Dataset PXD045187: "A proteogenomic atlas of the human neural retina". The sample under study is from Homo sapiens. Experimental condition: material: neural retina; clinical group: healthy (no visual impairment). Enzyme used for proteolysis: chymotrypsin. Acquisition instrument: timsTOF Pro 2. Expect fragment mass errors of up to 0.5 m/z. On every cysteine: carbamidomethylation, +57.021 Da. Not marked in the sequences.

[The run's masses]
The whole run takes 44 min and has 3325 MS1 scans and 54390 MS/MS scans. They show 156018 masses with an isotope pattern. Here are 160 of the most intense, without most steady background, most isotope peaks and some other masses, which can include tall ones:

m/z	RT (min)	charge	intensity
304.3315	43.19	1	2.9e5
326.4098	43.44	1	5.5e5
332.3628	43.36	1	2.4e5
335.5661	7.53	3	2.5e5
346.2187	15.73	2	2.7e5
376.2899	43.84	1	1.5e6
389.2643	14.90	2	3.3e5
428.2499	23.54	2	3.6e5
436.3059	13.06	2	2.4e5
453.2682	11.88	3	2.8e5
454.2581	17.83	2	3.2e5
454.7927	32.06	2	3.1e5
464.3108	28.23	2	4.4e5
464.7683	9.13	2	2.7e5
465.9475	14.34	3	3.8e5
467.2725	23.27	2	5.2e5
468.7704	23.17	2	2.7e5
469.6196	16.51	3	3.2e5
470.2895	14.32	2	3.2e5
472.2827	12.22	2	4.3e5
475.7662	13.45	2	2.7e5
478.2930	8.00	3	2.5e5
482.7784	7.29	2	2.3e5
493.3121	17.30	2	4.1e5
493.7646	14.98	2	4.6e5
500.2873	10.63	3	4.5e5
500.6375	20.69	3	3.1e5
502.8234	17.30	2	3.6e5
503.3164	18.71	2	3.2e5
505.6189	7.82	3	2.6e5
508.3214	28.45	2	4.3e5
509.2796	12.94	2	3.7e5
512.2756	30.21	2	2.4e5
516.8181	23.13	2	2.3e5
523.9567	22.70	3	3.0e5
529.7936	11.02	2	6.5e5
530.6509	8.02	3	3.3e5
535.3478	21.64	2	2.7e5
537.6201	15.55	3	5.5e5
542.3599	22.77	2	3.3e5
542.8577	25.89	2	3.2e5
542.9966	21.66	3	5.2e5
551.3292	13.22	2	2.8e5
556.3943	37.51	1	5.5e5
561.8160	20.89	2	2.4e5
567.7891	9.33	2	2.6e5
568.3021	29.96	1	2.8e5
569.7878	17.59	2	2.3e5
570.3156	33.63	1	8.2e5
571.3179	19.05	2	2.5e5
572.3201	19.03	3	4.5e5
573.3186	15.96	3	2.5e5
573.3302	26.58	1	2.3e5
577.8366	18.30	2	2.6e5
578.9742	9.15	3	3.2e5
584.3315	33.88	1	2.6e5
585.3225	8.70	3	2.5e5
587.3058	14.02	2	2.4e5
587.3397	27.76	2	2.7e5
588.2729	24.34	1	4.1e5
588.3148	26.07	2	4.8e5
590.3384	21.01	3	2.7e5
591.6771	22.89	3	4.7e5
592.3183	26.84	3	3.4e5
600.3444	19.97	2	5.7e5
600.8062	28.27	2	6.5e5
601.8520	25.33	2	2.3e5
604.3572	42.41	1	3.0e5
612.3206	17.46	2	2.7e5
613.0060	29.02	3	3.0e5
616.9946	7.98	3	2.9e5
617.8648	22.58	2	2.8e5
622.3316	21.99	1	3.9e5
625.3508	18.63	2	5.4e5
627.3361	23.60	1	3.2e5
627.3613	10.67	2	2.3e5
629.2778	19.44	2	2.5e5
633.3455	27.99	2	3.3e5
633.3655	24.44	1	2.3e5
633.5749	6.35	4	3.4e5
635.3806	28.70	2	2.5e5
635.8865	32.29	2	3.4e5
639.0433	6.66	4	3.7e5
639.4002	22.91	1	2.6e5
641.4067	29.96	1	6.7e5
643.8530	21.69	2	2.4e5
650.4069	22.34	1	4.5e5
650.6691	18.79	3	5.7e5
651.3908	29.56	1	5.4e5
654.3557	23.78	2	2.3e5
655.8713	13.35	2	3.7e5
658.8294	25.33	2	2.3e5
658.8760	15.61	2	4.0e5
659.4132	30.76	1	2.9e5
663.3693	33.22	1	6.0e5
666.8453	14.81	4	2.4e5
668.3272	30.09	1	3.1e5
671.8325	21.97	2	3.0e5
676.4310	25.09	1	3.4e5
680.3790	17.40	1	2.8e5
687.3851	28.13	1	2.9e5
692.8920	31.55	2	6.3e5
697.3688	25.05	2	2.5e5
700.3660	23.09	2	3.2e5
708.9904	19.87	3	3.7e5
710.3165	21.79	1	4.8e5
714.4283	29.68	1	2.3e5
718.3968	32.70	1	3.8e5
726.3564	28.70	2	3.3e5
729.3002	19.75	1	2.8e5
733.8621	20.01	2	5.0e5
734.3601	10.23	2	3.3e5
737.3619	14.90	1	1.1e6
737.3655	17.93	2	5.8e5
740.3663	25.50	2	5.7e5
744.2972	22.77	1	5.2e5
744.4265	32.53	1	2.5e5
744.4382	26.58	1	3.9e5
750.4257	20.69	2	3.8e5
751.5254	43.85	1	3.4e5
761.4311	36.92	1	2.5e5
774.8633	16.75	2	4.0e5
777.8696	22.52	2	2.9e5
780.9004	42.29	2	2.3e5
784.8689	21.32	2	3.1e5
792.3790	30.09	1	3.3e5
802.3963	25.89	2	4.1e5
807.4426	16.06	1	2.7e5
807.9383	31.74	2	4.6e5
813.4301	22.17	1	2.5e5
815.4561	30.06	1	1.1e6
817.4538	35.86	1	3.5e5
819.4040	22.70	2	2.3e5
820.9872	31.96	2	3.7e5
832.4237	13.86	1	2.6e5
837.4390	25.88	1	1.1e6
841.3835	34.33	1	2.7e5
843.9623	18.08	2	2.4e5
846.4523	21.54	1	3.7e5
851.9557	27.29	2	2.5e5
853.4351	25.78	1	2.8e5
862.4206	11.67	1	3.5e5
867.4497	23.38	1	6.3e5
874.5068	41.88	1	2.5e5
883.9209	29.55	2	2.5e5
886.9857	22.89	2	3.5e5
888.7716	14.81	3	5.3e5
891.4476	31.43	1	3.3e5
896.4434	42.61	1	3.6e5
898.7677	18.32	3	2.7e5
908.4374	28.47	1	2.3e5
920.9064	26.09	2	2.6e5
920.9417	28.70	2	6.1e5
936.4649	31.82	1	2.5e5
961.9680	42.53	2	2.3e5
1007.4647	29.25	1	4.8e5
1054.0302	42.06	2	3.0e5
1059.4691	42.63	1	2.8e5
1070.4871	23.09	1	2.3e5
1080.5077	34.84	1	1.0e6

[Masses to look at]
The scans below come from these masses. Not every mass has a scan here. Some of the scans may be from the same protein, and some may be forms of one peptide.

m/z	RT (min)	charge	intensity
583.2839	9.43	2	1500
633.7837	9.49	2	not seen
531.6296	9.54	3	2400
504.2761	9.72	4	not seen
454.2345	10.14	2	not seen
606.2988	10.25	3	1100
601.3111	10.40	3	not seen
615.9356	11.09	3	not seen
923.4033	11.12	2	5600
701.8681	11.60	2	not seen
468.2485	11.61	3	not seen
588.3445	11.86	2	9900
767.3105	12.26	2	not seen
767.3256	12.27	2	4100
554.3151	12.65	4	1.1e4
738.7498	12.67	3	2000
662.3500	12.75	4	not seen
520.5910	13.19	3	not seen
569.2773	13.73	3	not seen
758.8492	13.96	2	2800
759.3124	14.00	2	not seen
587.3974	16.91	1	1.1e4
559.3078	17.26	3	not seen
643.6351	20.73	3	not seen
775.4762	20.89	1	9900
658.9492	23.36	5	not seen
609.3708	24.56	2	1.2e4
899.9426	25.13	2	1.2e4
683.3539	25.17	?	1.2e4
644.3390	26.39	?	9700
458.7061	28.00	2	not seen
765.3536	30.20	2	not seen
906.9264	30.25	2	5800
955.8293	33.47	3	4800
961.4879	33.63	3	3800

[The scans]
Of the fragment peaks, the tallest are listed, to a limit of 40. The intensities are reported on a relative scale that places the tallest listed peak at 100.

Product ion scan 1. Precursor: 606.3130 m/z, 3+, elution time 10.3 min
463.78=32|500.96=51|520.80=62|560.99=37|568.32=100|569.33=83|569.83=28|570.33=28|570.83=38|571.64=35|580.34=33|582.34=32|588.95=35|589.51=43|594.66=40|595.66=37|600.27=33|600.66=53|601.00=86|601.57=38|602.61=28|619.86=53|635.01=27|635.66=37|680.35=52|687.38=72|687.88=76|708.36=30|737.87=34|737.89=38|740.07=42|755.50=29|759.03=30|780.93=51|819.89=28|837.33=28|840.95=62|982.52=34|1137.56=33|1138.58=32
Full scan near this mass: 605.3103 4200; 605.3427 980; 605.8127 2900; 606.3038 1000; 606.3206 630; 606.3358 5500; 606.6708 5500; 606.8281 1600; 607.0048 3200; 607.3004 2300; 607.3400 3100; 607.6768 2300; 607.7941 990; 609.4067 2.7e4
Best hit: DNITHVPGGGNKKIETH
Chance of being right: 99%
Source protein: Microtubule-associated protein tau (MAPT, P10636)
Peak annotations: 463.78 y_8^2, 520.80 y_10^2, 600.66 p-H2O^3, 680.35 b_6, 687.38 y_13^2, 737.89 y_14^2, 755.50 y_6, 780.93 b_15^2, 1137.56 y_11

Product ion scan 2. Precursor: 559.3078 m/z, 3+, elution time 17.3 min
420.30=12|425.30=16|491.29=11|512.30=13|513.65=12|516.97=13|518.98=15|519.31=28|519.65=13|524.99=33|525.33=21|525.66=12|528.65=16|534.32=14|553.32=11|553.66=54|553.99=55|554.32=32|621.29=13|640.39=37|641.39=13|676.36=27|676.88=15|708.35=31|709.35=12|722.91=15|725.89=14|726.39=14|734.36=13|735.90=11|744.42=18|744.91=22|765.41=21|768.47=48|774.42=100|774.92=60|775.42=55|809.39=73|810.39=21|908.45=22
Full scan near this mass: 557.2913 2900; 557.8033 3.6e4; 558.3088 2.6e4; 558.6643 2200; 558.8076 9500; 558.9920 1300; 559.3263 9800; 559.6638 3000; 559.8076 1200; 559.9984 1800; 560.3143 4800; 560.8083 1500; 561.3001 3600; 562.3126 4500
Best hit: KPVDLSKVTSKCGSLG
Chance of being right: 99%
Source protein: Microtubule-associated protein tau (MAPT, P10636)
Peak annotations: 425.30 b_8-H2O^2, 518.98 y_10^2, 525.33 a_5, 553.32 b_5, 553.66 p-H2O^3, 621.29 y_6, 640.39 b_6, 641.39 b_6 M+1, 676.36 y_13^2, 708.35 y_7, 709.35 y_7 M+1, 725.89 y_14^2, 744.42 b_14^2, 768.47 b_7, 774.42 y_15^2, 809.39 y_8, 810.39 y_8 M+1, 908.45 y_9

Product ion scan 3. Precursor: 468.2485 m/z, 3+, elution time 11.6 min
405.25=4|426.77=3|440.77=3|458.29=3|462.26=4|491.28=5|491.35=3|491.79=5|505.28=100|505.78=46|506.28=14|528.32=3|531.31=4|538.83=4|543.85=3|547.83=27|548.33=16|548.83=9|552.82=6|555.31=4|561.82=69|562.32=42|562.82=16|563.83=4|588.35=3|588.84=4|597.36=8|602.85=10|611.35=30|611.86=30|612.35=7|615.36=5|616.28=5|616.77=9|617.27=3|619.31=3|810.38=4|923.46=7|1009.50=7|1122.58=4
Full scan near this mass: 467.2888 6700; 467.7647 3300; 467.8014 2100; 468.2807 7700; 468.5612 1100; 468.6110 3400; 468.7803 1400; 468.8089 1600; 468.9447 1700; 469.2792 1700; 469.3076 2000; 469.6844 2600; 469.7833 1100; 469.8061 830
Best hit: AKAKTDHGAEIVY
Chance of being right: 99%
Source protein: Microtubule-associated protein tau (MAPT, P10636)
Peak annotations: 405.25 b_8^2, 440.77 b_9^2, 505.28 b_10^2, 561.82 b_11^2, 597.36 b_6-H2O, 611.35 b_12^2, 615.36 b_6, 1009.50 b_10, 1122.58 b_11

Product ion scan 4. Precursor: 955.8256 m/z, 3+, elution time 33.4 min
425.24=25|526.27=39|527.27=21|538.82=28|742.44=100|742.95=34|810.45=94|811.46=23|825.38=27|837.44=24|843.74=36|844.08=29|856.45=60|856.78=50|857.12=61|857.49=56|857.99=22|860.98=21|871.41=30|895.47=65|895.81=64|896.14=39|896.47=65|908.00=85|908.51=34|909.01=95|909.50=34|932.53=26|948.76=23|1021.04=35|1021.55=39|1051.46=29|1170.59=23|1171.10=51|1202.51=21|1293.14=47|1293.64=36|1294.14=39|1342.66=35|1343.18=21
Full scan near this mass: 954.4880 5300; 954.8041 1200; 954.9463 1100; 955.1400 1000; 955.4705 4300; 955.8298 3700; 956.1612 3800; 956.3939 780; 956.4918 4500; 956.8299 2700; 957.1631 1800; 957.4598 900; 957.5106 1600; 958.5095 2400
Best hit: NKTAPVQAPPAPVIVTETPEPAMTSGVY
Chance of being right: 90%
Source protein: Protein CDV3 homolog (CDV3, Q9UKY7)
Peak annotations: 425.24 y_4, 526.27 y_5, 742.44 b_15^2, 810.45 b_8, 811.46 b_8 M+1, 825.38 y_8, 908.00 b_18^2, 1021.55 b_20^2, 1051.46 y_10, 1171.10 b_23^2, 1293.14 b_26^2, 1342.66 b_27^2

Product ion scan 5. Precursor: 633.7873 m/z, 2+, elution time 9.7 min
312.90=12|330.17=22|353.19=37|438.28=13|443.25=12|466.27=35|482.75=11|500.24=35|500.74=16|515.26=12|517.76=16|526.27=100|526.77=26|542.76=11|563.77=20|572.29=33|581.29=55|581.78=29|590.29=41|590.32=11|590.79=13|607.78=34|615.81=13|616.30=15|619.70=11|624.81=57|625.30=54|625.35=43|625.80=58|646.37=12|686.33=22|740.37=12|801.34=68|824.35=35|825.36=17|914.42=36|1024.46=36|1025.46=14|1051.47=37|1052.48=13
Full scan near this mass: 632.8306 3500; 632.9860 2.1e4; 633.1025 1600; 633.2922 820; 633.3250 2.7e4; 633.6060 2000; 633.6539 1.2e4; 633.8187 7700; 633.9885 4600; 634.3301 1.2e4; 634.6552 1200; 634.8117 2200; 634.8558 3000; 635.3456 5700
Best hit: SQHLDNEISHS
Chance of being right: 99%
Source protein: Disks large homolog 4 (DLG4, P78352)
Peak annotations: 330.17 y_3, 353.19 b_3, 438.28 a_4, 443.25 y_4, 466.27 b_4, 526.27 y_9^2, 572.29 y_5, 581.29 b_5, 590.29 y_10^2, 624.81 p-H2O^2, 686.33 y_6, 801.34 y_7, 824.35 b_7, 825.36 b_7 M+1, 914.42 y_8, 1024.46 b_9, 1025.46 b_9 M+1, 1051.47 y_9, 1052.48 y_9 M+1

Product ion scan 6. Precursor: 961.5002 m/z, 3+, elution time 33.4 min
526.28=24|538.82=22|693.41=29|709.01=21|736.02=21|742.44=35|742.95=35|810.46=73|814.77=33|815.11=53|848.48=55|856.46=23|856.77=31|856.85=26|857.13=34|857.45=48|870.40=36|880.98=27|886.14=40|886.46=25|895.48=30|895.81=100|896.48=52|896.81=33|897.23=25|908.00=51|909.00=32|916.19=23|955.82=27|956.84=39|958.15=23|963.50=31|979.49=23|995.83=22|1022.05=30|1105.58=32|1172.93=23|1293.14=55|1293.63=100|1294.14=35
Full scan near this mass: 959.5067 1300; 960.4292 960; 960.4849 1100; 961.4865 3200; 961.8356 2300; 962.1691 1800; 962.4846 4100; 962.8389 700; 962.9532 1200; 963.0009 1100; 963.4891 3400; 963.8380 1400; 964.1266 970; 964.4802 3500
Best hit: NKTAPVQAPPAPVIVTETPEPAM[Oxidation]TSGVY via the M+1 peak
Chance of being right: 70%
Source protein: Protein CDV3 homolog (CDV3, Q9UKY7), if the peptide is right
Peak annotations: 526.28 y_5, 742.44 b_15^2, 810.46 b_8, 857.45 b_17^2, 908.00 b_18^2, 956.84 b_19^2, 1105.58 b_22^2

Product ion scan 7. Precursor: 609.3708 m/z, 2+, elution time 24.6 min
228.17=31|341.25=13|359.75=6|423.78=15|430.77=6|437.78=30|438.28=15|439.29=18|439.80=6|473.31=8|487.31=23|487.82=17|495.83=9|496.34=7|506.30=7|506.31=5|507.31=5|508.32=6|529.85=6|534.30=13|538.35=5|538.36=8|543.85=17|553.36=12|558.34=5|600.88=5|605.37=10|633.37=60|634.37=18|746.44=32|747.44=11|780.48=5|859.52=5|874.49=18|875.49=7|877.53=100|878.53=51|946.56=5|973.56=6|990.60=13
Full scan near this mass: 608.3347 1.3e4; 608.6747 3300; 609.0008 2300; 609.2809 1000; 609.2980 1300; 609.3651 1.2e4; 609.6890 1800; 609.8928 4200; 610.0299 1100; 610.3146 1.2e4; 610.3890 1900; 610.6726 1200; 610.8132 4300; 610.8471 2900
Best hit: LNIPNKGHVLL
Chance of being right: 99%
Source protein: N(G),N(G)-dimethylarginine dimethylaminohydrolase 1 (DDAH1, O94760)
Peak annotations: 228.17 b_2, 341.25 b_3, 437.78 b_8^2, 438.28 b_4, 439.29 y_8^2, 495.83 y_9^2, 534.30 b_5-H2O, 538.36 y_5, 543.85 b_10^2, 780.48 y_7, 859.52 y_8-H2O, 874.49 b_8, 875.49 b_8 M+1, 877.53 y_8, 878.53 y_8 M+1, 990.60 y_9

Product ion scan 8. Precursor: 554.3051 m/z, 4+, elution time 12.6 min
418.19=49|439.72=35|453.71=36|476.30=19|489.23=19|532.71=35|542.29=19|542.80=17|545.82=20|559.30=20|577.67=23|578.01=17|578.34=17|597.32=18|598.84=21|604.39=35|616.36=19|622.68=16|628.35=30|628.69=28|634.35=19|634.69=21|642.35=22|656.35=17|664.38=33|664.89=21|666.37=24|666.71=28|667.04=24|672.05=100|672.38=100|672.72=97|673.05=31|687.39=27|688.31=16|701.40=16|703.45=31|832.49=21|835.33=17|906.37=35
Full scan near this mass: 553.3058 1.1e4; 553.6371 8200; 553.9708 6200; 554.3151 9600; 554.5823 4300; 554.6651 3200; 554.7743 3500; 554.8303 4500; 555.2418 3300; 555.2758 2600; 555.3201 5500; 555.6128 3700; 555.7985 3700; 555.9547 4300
Best hit: SLGNIHHKPGGGQVEVKSEKL
Chance of being right: 99%
Source protein: Microtubule-associated protein tau (MAPT, P10636)
Peak annotations: 476.30 y_4, 559.30 y_10^2, 578.34 b_12^2 or y_11-H2O^2, 604.39 y_5, 642.35 b_13^2, 664.38 y_13^2, 672.38 y_19^3, 703.45 y_6, 832.49 y_7

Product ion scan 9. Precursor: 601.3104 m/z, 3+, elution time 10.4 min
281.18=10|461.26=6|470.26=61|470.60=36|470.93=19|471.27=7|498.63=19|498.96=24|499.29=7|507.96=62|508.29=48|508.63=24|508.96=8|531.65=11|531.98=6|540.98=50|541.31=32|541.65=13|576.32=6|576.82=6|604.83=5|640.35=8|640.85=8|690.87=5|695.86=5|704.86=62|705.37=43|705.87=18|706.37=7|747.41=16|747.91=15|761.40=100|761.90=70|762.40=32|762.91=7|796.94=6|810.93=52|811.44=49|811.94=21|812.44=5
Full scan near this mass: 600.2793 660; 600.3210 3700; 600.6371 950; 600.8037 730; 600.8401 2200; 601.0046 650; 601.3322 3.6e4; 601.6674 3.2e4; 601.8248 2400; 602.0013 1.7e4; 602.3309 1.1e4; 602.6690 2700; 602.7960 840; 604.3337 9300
Against scan 3, the neutral mass is about 399.19 Da heavier. Shifted by that mass, divided by the ion's charge: that scan's b_8^2 to 604.83 (b_11^2 here), b_9^2 to 640.35 (b_12^2 here), b_10^2 to 704.86 (b_13^2 here), b_11^2 to 761.40 (b_14^2 here), b_12^2 to 810.93 (b_15^2 here).
Best hit: RENAKAKTDHGAEIVY
Chance of being right: 99%
Source protein: Microtubule-associated protein tau (MAPT, P10636)
Peak annotations: 281.18 y_2, 470.26 b_13^3, 498.96 b_9-H2O^2, 507.96 b_9^2, 540.98 b_15^3, 604.83 b_11^2, 640.35 b_12^2, 695.86 b_13-H2O^2, 704.86 b_13^2, 761.40 b_14^2, 810.93 b_15^2

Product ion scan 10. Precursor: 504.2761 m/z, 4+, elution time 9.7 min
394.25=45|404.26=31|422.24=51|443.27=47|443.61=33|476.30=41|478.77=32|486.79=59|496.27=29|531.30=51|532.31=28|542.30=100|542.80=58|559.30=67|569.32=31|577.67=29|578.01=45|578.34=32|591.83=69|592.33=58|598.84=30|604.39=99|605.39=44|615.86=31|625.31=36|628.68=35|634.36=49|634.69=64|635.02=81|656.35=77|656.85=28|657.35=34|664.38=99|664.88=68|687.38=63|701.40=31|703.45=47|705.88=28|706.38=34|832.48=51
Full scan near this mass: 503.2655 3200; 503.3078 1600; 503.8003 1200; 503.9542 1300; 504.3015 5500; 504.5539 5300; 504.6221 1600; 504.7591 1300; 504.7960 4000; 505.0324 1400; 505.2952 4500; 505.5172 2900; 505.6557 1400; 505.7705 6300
Against scan 8, the neutral mass is about 200.12 Da lighter. The peaks in common include that scan's y_4, y_5, y_6, y_7 and y_13^2.
Best hit: GNIHHKPGGGQVEVKSEKL
Chance of being right: 99%
Source protein: Microtubule-associated protein tau (MAPT, P10636)
Peak annotations: 422.24 b_4, 476.30 y_4, 559.30 b_5, 577.67 y_16^3, 591.83 b_12^2, 604.39 y_5, 605.39 y_5 M+1, 615.86 y_12^2, 656.35 b_13^2, 664.38 y_13^2, 687.38 b_6, 703.45 y_6, 705.88 b_14^2, 832.48 y_7

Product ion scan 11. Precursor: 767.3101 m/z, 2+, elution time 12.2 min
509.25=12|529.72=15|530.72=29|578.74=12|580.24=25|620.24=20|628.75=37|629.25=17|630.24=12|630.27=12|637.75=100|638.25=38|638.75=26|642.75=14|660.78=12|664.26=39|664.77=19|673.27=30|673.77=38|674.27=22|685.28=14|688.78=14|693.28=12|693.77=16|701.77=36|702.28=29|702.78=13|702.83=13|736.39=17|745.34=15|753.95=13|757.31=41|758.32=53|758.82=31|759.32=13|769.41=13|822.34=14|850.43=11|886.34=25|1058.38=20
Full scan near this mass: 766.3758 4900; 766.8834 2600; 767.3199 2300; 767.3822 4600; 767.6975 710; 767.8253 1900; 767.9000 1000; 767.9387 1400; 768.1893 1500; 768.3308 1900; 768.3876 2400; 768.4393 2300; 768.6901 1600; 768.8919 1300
Best hit: TM[Oxidation]HQDQEGDTDAGL
Chance of being right: 98%
Source protein: Microtubule-associated protein tau (MAPT, P10636)
Peak annotations: 629.25 b_5, 637.75 b_11^2, 673.27 b_12^2, 701.77 b_13^2, 757.31 b_6, 758.32 p-H2O^2, 886.34 b_7, 1058.38 b_9

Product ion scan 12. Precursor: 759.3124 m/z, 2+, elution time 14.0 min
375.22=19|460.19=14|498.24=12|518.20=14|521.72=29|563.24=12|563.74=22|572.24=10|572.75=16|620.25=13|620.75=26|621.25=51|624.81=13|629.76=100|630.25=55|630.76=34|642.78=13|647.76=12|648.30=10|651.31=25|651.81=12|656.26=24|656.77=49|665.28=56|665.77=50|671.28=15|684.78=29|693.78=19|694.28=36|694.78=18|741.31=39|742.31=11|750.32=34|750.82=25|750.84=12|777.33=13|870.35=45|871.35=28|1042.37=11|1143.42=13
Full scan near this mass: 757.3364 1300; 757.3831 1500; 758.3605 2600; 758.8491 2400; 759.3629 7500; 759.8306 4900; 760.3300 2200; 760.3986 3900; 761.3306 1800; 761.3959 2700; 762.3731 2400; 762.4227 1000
Against scan 11, the neutral mass is about 16.00 Da lighter. Shifted by that mass, divided by the ion's charge: that scan's b_6 to 741.31, b_7 to 870.35, b_9 to 1042.37, b_11^2 to 629.76, b_12^2 to 665.28.
Best hit: TMHQDQEGDTDAGL
Chance of being right: 99%
Source protein: Microtubule-associated protein tau (MAPT, P10636)
Peak annotations: 375.22 y_4, 498.24 b_4, 521.72 b_9^2, 572.24 b_10^2, 629.76 b_11^2, 648.30 y_7, 665.28 b_12^2, 693.78 b_13^2, 741.31 b_6, 742.31 b_6 M+1, 750.32 p-H2O^2, 777.33 y_8, 870.35 b_7, 871.35 b_7 M+1, 1042.37 b_9, 1143.42 b_10

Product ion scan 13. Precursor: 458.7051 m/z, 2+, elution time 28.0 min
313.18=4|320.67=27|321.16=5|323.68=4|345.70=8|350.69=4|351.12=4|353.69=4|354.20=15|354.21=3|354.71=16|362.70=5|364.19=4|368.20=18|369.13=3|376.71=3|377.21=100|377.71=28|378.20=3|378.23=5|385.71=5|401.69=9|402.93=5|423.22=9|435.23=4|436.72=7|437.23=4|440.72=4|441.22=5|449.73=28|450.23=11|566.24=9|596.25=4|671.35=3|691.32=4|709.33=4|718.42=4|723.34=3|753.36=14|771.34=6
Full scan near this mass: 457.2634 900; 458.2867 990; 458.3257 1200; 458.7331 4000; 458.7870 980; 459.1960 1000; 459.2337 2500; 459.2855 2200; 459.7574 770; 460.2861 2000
Best hit: not identified

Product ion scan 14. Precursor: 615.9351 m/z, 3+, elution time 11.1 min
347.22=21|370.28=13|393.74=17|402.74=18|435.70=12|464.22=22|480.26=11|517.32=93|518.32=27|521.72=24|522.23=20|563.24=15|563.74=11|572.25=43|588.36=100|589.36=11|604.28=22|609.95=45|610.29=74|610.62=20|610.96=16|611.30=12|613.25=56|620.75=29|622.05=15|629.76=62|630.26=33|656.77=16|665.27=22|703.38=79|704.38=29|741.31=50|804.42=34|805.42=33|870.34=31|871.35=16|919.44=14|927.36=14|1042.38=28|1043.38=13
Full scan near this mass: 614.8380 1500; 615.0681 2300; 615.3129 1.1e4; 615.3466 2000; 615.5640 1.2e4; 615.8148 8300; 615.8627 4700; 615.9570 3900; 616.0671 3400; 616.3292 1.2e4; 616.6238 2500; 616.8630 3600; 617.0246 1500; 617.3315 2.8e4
Against scan 12, this peptide measures about 328.17 Da heavier. Shared peaks include that scan's b_6, b_7, b_9, b_9^2, b_10^2, b_11^2 and b_12^2. Moved by the same mass: that scan's y_4 to 703.38 (y_7 here).
Best hit: TMHQDQEGDTDAGLKAE
Chance of being right: 99%
Source protein: a variant or close relative of Microtubule-associated protein tau (MAPT, P10636)
Peak annotations: 347.22 y_3, 370.28 b_3, 393.74 y_8-H2O^2, 402.74 y_8^2, 435.70 b_7^2, 464.22 b_8^2, 517.32 y_5, 518.32 y_5 M+1, 521.72 b_9^2, 563.24 b_10-H2O^2, 572.25 b_10^2, 588.36 y_6, 589.36 y_6 M+1, 610.29 p-H2O^3, 613.25 b_5, 620.75 b_11-H2O^2, 629.76 b_11^2, 665.27 b_12^2, 703.38 y_7, 704.38 y_7 M+1, 741.31 b_6, 804.42 y_8, 870.34 b_7, 871.35 b_7 M+1, 919.44 y_9, 927.36 b_8, 1042.38 b_9, 1043.38 b_9 M+1

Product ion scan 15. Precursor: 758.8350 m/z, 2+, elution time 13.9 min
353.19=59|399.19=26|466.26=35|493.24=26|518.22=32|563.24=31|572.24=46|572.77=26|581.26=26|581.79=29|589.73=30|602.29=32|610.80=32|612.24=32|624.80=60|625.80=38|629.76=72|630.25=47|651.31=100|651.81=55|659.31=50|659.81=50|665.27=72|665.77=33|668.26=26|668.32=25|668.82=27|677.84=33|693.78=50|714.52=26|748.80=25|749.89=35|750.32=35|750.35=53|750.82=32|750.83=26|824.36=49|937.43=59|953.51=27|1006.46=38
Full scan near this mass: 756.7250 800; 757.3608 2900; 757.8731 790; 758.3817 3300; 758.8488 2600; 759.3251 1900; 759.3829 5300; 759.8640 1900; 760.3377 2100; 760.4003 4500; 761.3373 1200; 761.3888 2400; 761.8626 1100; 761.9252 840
Compared with scan 5, this peptide measures about 250.10 Da heavier. Shared peaks include scan 5's b_3, b_4, b_5 and b_7. Shifted by that mass, divided by the ion's charge: scan 5's y_9^2 to 651.31 (y_11^2 here).
Best hit: SQHLDNEISHSSY
Chance of being right: 99%
Source protein: Disks large homolog 4 (DLG4, P78352)
Peak annotations: 353.19 b_3, 466.26 b_4, 493.24 y_4, 563.24 b_5-H2O, 581.26 b_5, 651.31 y_11^2, 668.26 b_12^2, 749.89 p-H2O^2, 824.36 b_7, 937.43 b_8, 1006.46 b_9-H2O

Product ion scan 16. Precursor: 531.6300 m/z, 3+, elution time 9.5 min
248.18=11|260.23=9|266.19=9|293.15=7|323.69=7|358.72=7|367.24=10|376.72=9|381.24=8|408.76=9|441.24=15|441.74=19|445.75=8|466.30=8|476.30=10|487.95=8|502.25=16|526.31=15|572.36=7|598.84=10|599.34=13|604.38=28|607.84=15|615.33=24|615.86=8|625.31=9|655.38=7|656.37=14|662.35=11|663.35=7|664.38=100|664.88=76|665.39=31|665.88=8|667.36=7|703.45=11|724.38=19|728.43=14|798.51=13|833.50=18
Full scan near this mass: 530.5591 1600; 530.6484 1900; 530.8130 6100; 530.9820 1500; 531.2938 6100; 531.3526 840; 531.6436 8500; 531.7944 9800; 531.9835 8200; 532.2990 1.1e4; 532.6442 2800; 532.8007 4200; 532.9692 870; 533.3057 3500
Against scan 10, the neutral mass is about 421.21 Da lighter. Shared peaks include scan 10's y_4, y_5, y_6, y_12^2 and y_13^2. Moved by the same mass, divided by the ion's charge: scan 10's b_6 to 266.19 (b_2 here), b_12^2 to 381.24 (b_8^2 here), b_13^2 to 445.75 (b_9^2 here).
Best hit: HKPGGGQVEVKSEKL
Chance of being right: 99%
Source protein: Microtubule-associated protein tau (MAPT, P10636)
Peak annotations: 248.18 b_2-H2O, 260.23 y_2, 266.19 b_2, 381.24 b_8^2, 445.75 b_9^2, 466.30 y_8^2, 476.30 y_4, 604.38 y_5, 615.86 y_12^2, 655.38 y_13-H2O^2, 662.35 b_7, 664.38 y_13^2, 667.36 b_13^2, 703.45 y_6, 728.43 y_14^2

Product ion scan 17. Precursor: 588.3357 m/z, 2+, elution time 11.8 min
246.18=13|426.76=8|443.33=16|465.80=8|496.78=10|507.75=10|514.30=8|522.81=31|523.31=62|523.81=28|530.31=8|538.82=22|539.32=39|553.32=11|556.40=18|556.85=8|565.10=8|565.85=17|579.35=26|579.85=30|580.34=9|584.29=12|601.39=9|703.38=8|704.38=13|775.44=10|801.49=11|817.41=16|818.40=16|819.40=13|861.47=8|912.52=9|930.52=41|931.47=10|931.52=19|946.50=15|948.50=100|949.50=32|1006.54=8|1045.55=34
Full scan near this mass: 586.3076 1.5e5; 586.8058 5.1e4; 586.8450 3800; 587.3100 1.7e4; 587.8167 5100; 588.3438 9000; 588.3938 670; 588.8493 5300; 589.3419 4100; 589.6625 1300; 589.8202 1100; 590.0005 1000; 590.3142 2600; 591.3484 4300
Best hit: VKSKIGSTENL
Chance of being right: 99%
Source protein: Microtubule-associated protein tau (MAPT, P10636)
Peak annotations: 246.18 y_2, 443.33 b_4, 465.80 b_9^2 or y_9-H2O^2, 522.81 b_10^2, 538.82 y_10^2, 556.40 b_5, 579.35 p-H2O^2, 801.49 b_8, 861.47 y_8, 912.52 b_9-H2O, 930.52 b_9, 948.50 y_9, 949.50 y_9 M+1

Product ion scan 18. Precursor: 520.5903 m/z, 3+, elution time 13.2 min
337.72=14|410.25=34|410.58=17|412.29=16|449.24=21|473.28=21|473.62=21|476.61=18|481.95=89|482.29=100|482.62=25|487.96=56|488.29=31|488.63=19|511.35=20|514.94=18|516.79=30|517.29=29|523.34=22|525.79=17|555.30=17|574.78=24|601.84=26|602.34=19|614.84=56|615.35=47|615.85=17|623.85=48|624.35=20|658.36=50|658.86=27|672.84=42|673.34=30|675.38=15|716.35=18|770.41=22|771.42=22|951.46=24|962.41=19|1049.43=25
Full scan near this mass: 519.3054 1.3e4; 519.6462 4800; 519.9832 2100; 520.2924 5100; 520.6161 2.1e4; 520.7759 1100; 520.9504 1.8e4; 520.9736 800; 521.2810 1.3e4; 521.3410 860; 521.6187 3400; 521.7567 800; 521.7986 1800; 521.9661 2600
Best hit: KSPVVSGDTS[Phospho]PRHL
Chance of being right: 95%
Source protein: Microtubule-associated protein tau (MAPT, P10636)
Peak annotations: 412.29 b_4, 449.24 y_12^3, 481.95 y_8^2, 487.96 p-H3PO4^3, 511.35 b_5, 514.94 p-H2O^3, 574.78 y_10^2, 624.35 y_11^2, 672.84 y_12^2, 716.35 y_13^2, 770.41 b_8, 951.46 y_9-H3PO4, 962.41 y_8, 1049.43 y_9

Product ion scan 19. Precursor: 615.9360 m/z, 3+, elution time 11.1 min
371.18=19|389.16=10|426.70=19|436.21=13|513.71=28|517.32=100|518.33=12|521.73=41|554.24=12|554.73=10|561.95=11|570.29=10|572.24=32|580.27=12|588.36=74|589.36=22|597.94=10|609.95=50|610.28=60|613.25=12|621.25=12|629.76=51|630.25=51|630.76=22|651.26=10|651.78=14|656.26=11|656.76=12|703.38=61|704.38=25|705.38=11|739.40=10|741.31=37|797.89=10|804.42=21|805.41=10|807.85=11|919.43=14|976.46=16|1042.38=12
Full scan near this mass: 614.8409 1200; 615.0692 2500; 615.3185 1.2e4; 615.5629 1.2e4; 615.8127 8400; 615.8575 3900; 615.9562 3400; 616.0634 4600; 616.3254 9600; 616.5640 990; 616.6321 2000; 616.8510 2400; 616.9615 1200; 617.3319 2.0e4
Same precursor as scan 14 and at about the same time. Recurring here: that scan's b_9^2, b_10^2, b_11^2, y_5, y_6, y_7, y_8 and y_9.
Best hit: TMHQDQEGDTDAGLKAE
Chance of being right: 99%
Source protein: a variant or close relative of Microtubule-associated protein tau (MAPT, P10636)
Peak annotations: 371.18 b_6^2, 517.32 y_5, 518.33 y_5 M+1, 521.73 b_9^2, 570.29 y_6-H2O, 572.24 b_10^2, 588.36 y_6, 589.36 y_6 M+1, 610.28 p-H2O^3, 613.25 b_5, 629.76 b_11^2, 656.26 b_12-H2O^2, 703.38 y_7, 704.38 y_7 M+1, 741.31 b_6, 804.42 y_8, 805.41 y_8 M+1, 807.85 y_15^2, 919.43 y_9, 976.46 y_10, 1042.38 b_9

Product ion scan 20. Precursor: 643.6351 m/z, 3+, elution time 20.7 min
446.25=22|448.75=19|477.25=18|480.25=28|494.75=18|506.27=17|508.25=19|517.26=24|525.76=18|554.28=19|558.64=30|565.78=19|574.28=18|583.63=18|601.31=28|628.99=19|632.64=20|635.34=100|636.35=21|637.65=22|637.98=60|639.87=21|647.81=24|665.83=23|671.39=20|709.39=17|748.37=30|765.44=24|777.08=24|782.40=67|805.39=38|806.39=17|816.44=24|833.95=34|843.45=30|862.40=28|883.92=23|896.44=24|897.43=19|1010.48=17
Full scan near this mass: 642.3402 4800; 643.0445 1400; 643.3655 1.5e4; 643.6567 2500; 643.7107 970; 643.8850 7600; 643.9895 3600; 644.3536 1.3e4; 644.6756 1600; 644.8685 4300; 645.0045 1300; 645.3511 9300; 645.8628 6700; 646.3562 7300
Best hit: no reliable match

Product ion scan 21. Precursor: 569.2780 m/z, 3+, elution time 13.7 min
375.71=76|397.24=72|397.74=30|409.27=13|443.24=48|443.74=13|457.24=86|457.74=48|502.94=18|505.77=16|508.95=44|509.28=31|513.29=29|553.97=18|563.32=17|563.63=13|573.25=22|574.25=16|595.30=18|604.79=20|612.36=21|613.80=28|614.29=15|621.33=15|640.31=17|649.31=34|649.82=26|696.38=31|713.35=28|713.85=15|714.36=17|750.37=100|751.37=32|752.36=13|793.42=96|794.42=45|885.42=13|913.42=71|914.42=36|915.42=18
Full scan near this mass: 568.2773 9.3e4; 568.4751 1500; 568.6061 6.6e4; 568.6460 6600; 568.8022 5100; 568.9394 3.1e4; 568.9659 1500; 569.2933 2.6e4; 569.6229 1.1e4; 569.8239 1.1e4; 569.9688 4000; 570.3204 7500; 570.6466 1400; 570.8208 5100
Best hit: HRTPEEYPESAKVY
Chance of being right: 99%
Source protein: N(G),N(G)-dimethylarginine dimethylaminohydrolase 1 (DDAH1, O94760)
Peak annotations: 375.71 b_6^2, 397.24 y_7^2, 409.27 y_3, 457.24 b_7^2, 505.77 b_8^2, 509.28 b_13^3, 563.32 p-H2O^3, 604.79 b_10-H2O^2, 613.80 b_10^2, 621.33 b_5, 640.31 b_11-H2O^2, 649.31 b_11^2, 696.38 y_6, 713.35 b_12^2, 750.37 b_6, 751.37 b_6 M+1, 793.42 y_7, 794.42 y_7 M+1, 913.42 b_7, 914.42 b_7 M+1

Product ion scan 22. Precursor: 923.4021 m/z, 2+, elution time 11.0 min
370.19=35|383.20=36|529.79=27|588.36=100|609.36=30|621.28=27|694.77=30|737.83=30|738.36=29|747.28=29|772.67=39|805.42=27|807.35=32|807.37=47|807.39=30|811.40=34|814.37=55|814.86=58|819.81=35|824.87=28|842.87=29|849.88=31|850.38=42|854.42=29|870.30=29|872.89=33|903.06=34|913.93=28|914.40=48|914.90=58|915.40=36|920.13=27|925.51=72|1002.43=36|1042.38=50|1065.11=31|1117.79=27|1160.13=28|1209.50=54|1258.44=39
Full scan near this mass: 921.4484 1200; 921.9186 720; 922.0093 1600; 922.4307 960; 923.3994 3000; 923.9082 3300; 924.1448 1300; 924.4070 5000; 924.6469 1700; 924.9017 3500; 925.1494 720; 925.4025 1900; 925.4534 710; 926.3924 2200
Same neutral mass as scan 19, at another charge and at about the same time. The peaks in common include that scan's b_9, y_6 and y_15^2.
Best hit: TMHQDQEGDTDAGLKAE
Chance of being right: 99%
Source protein: a variant or close relative of Microtubule-associated protein tau (MAPT, P10636)
Peak annotations: 370.19 b_3, 588.36 y_6, 807.37 y_15^2, 814.37 b_15^2, 849.88 b_16^2, 870.30 b_7, 872.89 y_16^2, 914.40 p-H2O^2, 1042.38 b_9, 1258.44 b_11

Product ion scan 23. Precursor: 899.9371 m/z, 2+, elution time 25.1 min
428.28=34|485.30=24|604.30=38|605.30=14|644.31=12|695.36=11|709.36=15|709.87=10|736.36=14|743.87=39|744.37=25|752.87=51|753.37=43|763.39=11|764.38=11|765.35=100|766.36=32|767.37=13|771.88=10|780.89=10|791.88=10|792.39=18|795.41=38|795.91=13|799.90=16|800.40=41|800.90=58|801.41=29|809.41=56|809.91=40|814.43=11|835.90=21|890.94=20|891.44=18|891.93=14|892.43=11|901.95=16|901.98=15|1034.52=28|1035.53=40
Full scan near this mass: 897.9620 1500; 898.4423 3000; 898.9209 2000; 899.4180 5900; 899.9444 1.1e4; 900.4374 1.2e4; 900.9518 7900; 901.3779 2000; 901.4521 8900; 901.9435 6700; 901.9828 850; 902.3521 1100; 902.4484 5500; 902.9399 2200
Best hit: SIAGGVGNQHIPGDNSIY
Chance of being right: 90%
Source protein: Disks large homolog 4 (DLG4, P78352) (or a close relative)
Peak annotations: 485.30 b_6, 752.87 b_16^2, 765.35 y_7, 766.36 y_7 M+1, 799.90 y_16^2, 809.41 b_17^2, 890.94 p-H2O^2, 1034.52 b_11

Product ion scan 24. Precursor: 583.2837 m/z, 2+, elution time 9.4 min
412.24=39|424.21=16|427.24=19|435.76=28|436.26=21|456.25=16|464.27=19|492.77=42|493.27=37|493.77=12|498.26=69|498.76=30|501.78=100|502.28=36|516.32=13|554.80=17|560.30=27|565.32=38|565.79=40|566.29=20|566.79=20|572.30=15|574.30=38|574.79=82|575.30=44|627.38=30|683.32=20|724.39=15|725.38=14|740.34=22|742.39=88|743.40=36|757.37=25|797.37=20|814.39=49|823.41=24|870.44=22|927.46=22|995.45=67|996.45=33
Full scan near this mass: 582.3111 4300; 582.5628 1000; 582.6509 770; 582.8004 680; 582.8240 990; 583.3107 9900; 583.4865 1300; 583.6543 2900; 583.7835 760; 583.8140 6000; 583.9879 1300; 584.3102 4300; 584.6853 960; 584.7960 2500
Best hit: GLGDRKDQGGY
Chance of being right: 99%
Source protein: Microtubule-associated protein tau (MAPT, P10636)
Peak annotations: 412.24 y_7^2, 424.21 y_4, 435.76 b_8^2, 464.27 b_9^2, 492.77 b_10^2, 498.26 y_9^2, 554.80 y_10^2, 574.30 p-H2O^2, 627.38 b_6, 724.39 b_7-H2O, 742.39 b_7, 743.40 b_7 M+1, 823.41 y_7, 870.44 b_8, 927.46 b_9, 995.45 y_9, 996.45 y_9 M+1

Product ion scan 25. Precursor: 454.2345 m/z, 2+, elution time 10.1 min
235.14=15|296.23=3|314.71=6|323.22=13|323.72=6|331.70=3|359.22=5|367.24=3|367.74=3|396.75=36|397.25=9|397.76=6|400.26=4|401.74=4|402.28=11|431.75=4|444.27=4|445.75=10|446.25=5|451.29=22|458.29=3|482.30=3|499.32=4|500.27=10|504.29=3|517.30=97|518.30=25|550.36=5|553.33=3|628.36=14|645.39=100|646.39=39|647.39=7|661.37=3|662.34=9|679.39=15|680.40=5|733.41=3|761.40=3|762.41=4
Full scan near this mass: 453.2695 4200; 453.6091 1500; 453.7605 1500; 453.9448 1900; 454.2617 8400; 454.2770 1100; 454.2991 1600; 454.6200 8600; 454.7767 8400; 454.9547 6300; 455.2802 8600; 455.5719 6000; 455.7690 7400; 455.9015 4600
Best hit: DFKDRVQ
Chance of being right: 99%
Source protein: Microtubule-associated protein tau (MAPT, P10636)
Peak annotations: 235.14 a_2, 323.22 y_5^2, 396.75 y_6^2, 402.28 y_3, 499.32 y_4-H2O, 500.27 y_4-NH3, 517.30 y_4, 518.30 y_4 M+1, 628.36 y_5-NH3, 645.39 y_5, 646.39 y_5 M+1, 662.34 b_5, 733.41 a_6, 761.40 b_6

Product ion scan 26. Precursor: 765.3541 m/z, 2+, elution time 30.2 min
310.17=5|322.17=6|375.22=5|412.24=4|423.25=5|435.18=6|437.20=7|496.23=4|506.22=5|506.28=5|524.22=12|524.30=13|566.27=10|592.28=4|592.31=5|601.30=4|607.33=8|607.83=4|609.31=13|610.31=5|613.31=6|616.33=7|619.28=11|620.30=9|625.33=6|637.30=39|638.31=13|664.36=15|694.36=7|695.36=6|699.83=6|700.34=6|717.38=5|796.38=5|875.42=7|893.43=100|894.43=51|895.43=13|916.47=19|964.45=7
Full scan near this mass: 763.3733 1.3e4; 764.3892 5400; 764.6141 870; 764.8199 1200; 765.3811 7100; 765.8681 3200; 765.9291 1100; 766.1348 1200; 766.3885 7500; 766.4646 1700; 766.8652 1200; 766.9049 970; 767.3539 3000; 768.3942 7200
Best hit: LSDSYAPPDITTSY
Chance of being right: 60%
Source protein: Disks large homolog 4 (DLG4, P78352), if the peptide is right
Peak annotations: 375.22 a_4, 566.27 b_5, 609.31 a_6, 619.28 b_6-H2O, 637.30 b_6, 638.31 b_6 M+1, 796.38 y_7, 875.42 y_8-H2O, 893.43 y_8, 894.43 y_8 M+1, 964.45 y_9

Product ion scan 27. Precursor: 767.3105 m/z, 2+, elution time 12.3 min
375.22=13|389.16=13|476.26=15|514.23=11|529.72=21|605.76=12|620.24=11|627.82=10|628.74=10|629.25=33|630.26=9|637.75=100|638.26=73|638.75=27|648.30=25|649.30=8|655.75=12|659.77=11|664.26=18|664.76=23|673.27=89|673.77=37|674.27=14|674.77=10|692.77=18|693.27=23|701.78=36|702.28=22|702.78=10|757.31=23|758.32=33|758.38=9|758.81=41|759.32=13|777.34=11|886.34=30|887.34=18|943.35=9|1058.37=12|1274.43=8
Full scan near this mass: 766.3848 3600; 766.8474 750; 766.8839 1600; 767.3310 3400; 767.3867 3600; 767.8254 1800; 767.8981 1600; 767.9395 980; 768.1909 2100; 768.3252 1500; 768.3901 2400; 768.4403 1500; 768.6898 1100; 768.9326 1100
The same precursor as scan 11 and at about the same time. Shared peaks include that scan's b_5, b_6, b_7, b_9, b_11^2, b_12^2 and b_13^2.
Best hit: TM[Oxidation]HQDQEGDTDAGL
Chance of being right: 98%
Source protein: Microtubule-associated protein tau (MAPT, P10636)
Peak annotations: 375.22 y_4, 476.26 y_5, 514.23 b_4, 529.72 b_9^2, 629.25 b_5, 637.75 b_11^2, 648.30 y_7, 649.30 y_7 M+1, 673.27 b_12^2, 701.78 b_13^2, 757.31 b_6, 758.32 p-H2O^2, 777.34 y_8, 886.34 b_7, 943.35 b_8, 1058.37 b_9, 1274.43 b_11

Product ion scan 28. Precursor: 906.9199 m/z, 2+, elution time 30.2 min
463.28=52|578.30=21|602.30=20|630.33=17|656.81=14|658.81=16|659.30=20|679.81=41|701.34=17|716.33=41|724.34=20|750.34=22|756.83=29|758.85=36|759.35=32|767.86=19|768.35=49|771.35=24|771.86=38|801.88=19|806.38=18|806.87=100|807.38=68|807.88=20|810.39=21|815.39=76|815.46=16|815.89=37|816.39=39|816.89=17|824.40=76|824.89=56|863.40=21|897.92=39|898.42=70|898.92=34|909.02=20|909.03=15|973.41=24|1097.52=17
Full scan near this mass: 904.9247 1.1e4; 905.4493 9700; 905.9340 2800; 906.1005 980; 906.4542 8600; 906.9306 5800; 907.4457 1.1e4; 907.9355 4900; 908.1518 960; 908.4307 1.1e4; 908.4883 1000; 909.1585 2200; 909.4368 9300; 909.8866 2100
Best hit: SIAGGTDNPHIGDDPSIF
Chance of being right: 99%
Source protein: Disks large homolog 4 (DLG4, P78352)
Peak annotations: 463.28 y_4, 578.30 y_5, 602.30 b_7, 716.33 b_8, 724.34 b_15^2, 750.34 y_7, 767.86 b_16^2, 771.35 y_15^2, 806.87 y_16^2, 824.40 b_17^2, 863.40 y_8, 897.92 p-H2O^2, 1097.52 y_10

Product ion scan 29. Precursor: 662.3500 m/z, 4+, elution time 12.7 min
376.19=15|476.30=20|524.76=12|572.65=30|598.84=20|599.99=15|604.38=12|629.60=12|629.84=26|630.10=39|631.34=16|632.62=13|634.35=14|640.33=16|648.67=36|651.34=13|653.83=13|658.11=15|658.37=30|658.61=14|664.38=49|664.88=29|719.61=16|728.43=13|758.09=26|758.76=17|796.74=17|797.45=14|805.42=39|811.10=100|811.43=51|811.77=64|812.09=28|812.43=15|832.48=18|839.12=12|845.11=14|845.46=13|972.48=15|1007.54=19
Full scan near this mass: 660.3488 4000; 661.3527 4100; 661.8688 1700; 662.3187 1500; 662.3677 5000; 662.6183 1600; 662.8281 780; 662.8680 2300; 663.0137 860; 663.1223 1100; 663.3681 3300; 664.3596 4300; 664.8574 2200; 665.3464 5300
Relative to scan 8, this peptide measures about 432.18 Da heavier. The peaks in common include scan 8's y_4, y_5, y_7 and y_13^2.
Best hit: SKCGSLGNIHHKPGGGQVEVKSEKL
Chance of being right: 99%
Source protein: Microtubule-associated protein tau (MAPT, P10636)
Peak annotations: 376.19 b_3, 476.30 y_4, 604.38 y_5, 648.67 b_19^3, 658.11 p-H2O^4, 664.38 y_13^2, 728.43 y_14^2 or b_14-H2O^2, 796.74 b_23^3 or y_15^2, 811.10 y_23^3, 832.48 y_7, 972.48 b_19^2, 1007.54 y_19^2

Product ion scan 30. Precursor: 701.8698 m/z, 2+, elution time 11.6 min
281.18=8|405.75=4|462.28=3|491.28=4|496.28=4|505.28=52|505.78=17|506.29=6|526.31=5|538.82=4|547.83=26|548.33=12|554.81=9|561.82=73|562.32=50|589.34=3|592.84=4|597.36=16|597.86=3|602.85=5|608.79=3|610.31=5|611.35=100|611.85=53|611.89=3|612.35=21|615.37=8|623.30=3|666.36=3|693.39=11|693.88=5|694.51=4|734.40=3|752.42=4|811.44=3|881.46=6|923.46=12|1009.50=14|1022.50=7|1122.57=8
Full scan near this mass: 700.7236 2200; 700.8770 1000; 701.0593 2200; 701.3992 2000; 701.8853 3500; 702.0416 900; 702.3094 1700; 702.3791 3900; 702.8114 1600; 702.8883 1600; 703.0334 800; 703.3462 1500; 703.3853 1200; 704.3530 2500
Same neutral mass as scan 3, in a different charge state and at about the same time. Recurring here: scan 3's b_6, b_10, b_11, b_11^2 and b_12^2.
Best hit: AKAKTDHGAEIVY
Chance of being right: 99%
Source protein: Microtubule-associated protein tau (MAPT, P10636)
Peak annotations: 281.18 y_2, 505.28 b_10^2 or y_4-H2O, 561.82 b_11^2, 597.36 b_6-H2O, 611.35 b_12^2, 615.37 b_6, 666.36 y_12^2, 734.40 b_7-H2O, 752.42 b_7, 1009.50 b_10, 1122.57 b_11

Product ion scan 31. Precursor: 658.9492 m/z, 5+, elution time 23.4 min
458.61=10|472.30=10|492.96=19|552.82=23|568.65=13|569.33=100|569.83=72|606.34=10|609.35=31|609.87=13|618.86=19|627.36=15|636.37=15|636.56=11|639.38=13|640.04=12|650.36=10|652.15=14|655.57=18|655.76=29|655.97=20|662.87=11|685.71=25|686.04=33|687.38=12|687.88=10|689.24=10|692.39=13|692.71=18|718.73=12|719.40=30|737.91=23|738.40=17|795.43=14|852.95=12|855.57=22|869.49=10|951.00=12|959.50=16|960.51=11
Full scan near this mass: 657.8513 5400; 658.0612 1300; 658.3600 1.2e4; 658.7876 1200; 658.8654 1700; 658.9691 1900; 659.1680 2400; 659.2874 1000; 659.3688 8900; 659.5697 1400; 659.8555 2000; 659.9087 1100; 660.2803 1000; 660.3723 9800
Best hit: DFKDRVQSKIGSLDNITHVPGGGNKKIETH
Chance of being right: 90%
Source protein: Microtubule-associated protein tau (MAPT, P10636)
Peak annotations: 552.82 b_9^2, 569.33 y_11^2, 609.35 b_10^2, 627.36 y_5, 655.57 p-H2O^5, 686.04 b_18^3, 737.91 b_13^2 or y_14^2, 869.49 y_7, 959.50 b_17^2 or b_8-NH3

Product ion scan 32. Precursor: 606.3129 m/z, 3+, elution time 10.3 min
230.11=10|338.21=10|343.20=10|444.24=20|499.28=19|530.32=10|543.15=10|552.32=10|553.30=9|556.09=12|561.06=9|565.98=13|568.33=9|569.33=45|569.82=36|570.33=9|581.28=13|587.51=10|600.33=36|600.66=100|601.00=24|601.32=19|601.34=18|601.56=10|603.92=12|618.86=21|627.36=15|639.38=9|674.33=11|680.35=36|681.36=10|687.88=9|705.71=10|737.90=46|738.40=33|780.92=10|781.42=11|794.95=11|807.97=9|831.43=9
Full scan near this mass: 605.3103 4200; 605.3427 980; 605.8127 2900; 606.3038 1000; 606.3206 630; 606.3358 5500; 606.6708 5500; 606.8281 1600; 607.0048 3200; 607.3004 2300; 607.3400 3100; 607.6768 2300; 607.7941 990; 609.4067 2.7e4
The same precursor as scan 1 and at about the same time. Shared peaks include scan 1's b_6, b_15^2 and y_14^2.
Best hit: DNITHVPGGGNKKIETH
Chance of being right: 99%
Source protein: Microtubule-associated protein tau (MAPT, P10636)
Peak annotations: 230.11 b_2, 343.20 b_3, 444.24 b_4, 499.28 y_4, 530.32 y_15^3, 568.33 y_16^3, 569.33 y_11^2, 581.28 b_5, 600.66 p-H2O^3, 618.86 y_12^2, 627.36 y_5, 680.35 b_6, 681.36 b_6 M+1, 737.90 y_14^2, 780.92 b_15^2, 831.43 b_16^2

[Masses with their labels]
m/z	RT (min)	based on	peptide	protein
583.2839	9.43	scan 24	GLGDRKDQGGY	MAPT
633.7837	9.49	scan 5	SQHLDNEISHS	DLG4
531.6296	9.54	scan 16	HKPGGGQVEVKSEKL	MAPT
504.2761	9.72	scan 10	GNIHHKPGGGQVEVKSEKL	MAPT
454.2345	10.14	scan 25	DFKDRVQ	MAPT
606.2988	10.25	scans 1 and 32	DNITHVPGGGNKKIETH	MAPT
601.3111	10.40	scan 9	RENAKAKTDHGAEIVY	MAPT
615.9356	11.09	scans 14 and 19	TMHQDQEGDTDAGLKAE	a variant or close relative of MAPT
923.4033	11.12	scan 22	TMHQDQEGDTDAGLKAE	a variant or close relative of MAPT
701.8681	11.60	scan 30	AKAKTDHGAEIVY	MAPT
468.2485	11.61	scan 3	AKAKTDHGAEIVY	MAPT
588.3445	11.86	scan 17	VKSKIGSTENL	MAPT
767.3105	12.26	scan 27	TM[Oxidation]HQDQEGDTDAGL	MAPT
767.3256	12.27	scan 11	TM[Oxidation]HQDQEGDTDAGL	MAPT
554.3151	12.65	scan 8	SLGNIHHKPGGGQVEVKSEKL	MAPT
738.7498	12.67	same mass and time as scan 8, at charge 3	SLGNIHHKPGGGQVEVKSEKL	MAPT
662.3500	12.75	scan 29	SKCGSLGNIHHKPGGGQVEVKSEKL	MAPT
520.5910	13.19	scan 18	KSPVVSGDTS[Phospho]PRHL	MAPT
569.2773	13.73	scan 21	HRTPEEYPESAKVY	DDAH1
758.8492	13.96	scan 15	SQHLDNEISHSSY	DLG4
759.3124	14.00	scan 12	TMHQDQEGDTDAGL	MAPT
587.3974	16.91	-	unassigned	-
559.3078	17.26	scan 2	KPVDLSKVTSKCGSLG	MAPT
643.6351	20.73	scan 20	unassigned	-
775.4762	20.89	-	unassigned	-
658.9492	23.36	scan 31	DFKDRVQSKIGSLDNITHVPGGGNKKIETH	MAPT
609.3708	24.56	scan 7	LNIPNKGHVLL	DDAH1
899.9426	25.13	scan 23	SIAGGVGNQHIPGDNSIY	DLG4 (or a close relative)
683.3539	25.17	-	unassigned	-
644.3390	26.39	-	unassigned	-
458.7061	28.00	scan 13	unassigned	-
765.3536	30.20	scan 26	LSDSYAPPDITTSY (uncertain)	DLG4, if the peptide is right
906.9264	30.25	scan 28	SIAGGTDNPHIGDDPSIF	DLG4
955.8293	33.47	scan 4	NKTAPVQAPPAPVIVTETPEPAMTSGVY	CDV3
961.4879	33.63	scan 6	NKTAPVQAPPAPVIVTETPEPAM[Oxidation]TSGVY via the M+1 peak (uncertain)	CDV3, if the peptide is right

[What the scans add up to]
- Scans 1, 2, 3, 8, 9, 10, 11, 12, 14, 16, 17, 18, 19, 22, 24, 25, 27, 29, 30, 31 and 32: 15 peptides of Microtubule-associated protein tau (MAPT, P10636) or of its close relatives.
- Scans 5, 15, 23 and 28: 4 peptides of Disks large homolog 4 (DLG4, P78352). These scans cover residues 78-95, 173-190 and 265-277 of its 724 residues. 1 of the peptides could also come from a close relative. Scan 26 may belong here too.
- Scans 7 and 21: 2 peptides of N(G),N(G)-dimethylarginine dimethylaminohydrolase 1 (DDAH1, O94760). These scans cover residues 225-249 of its 285 residues.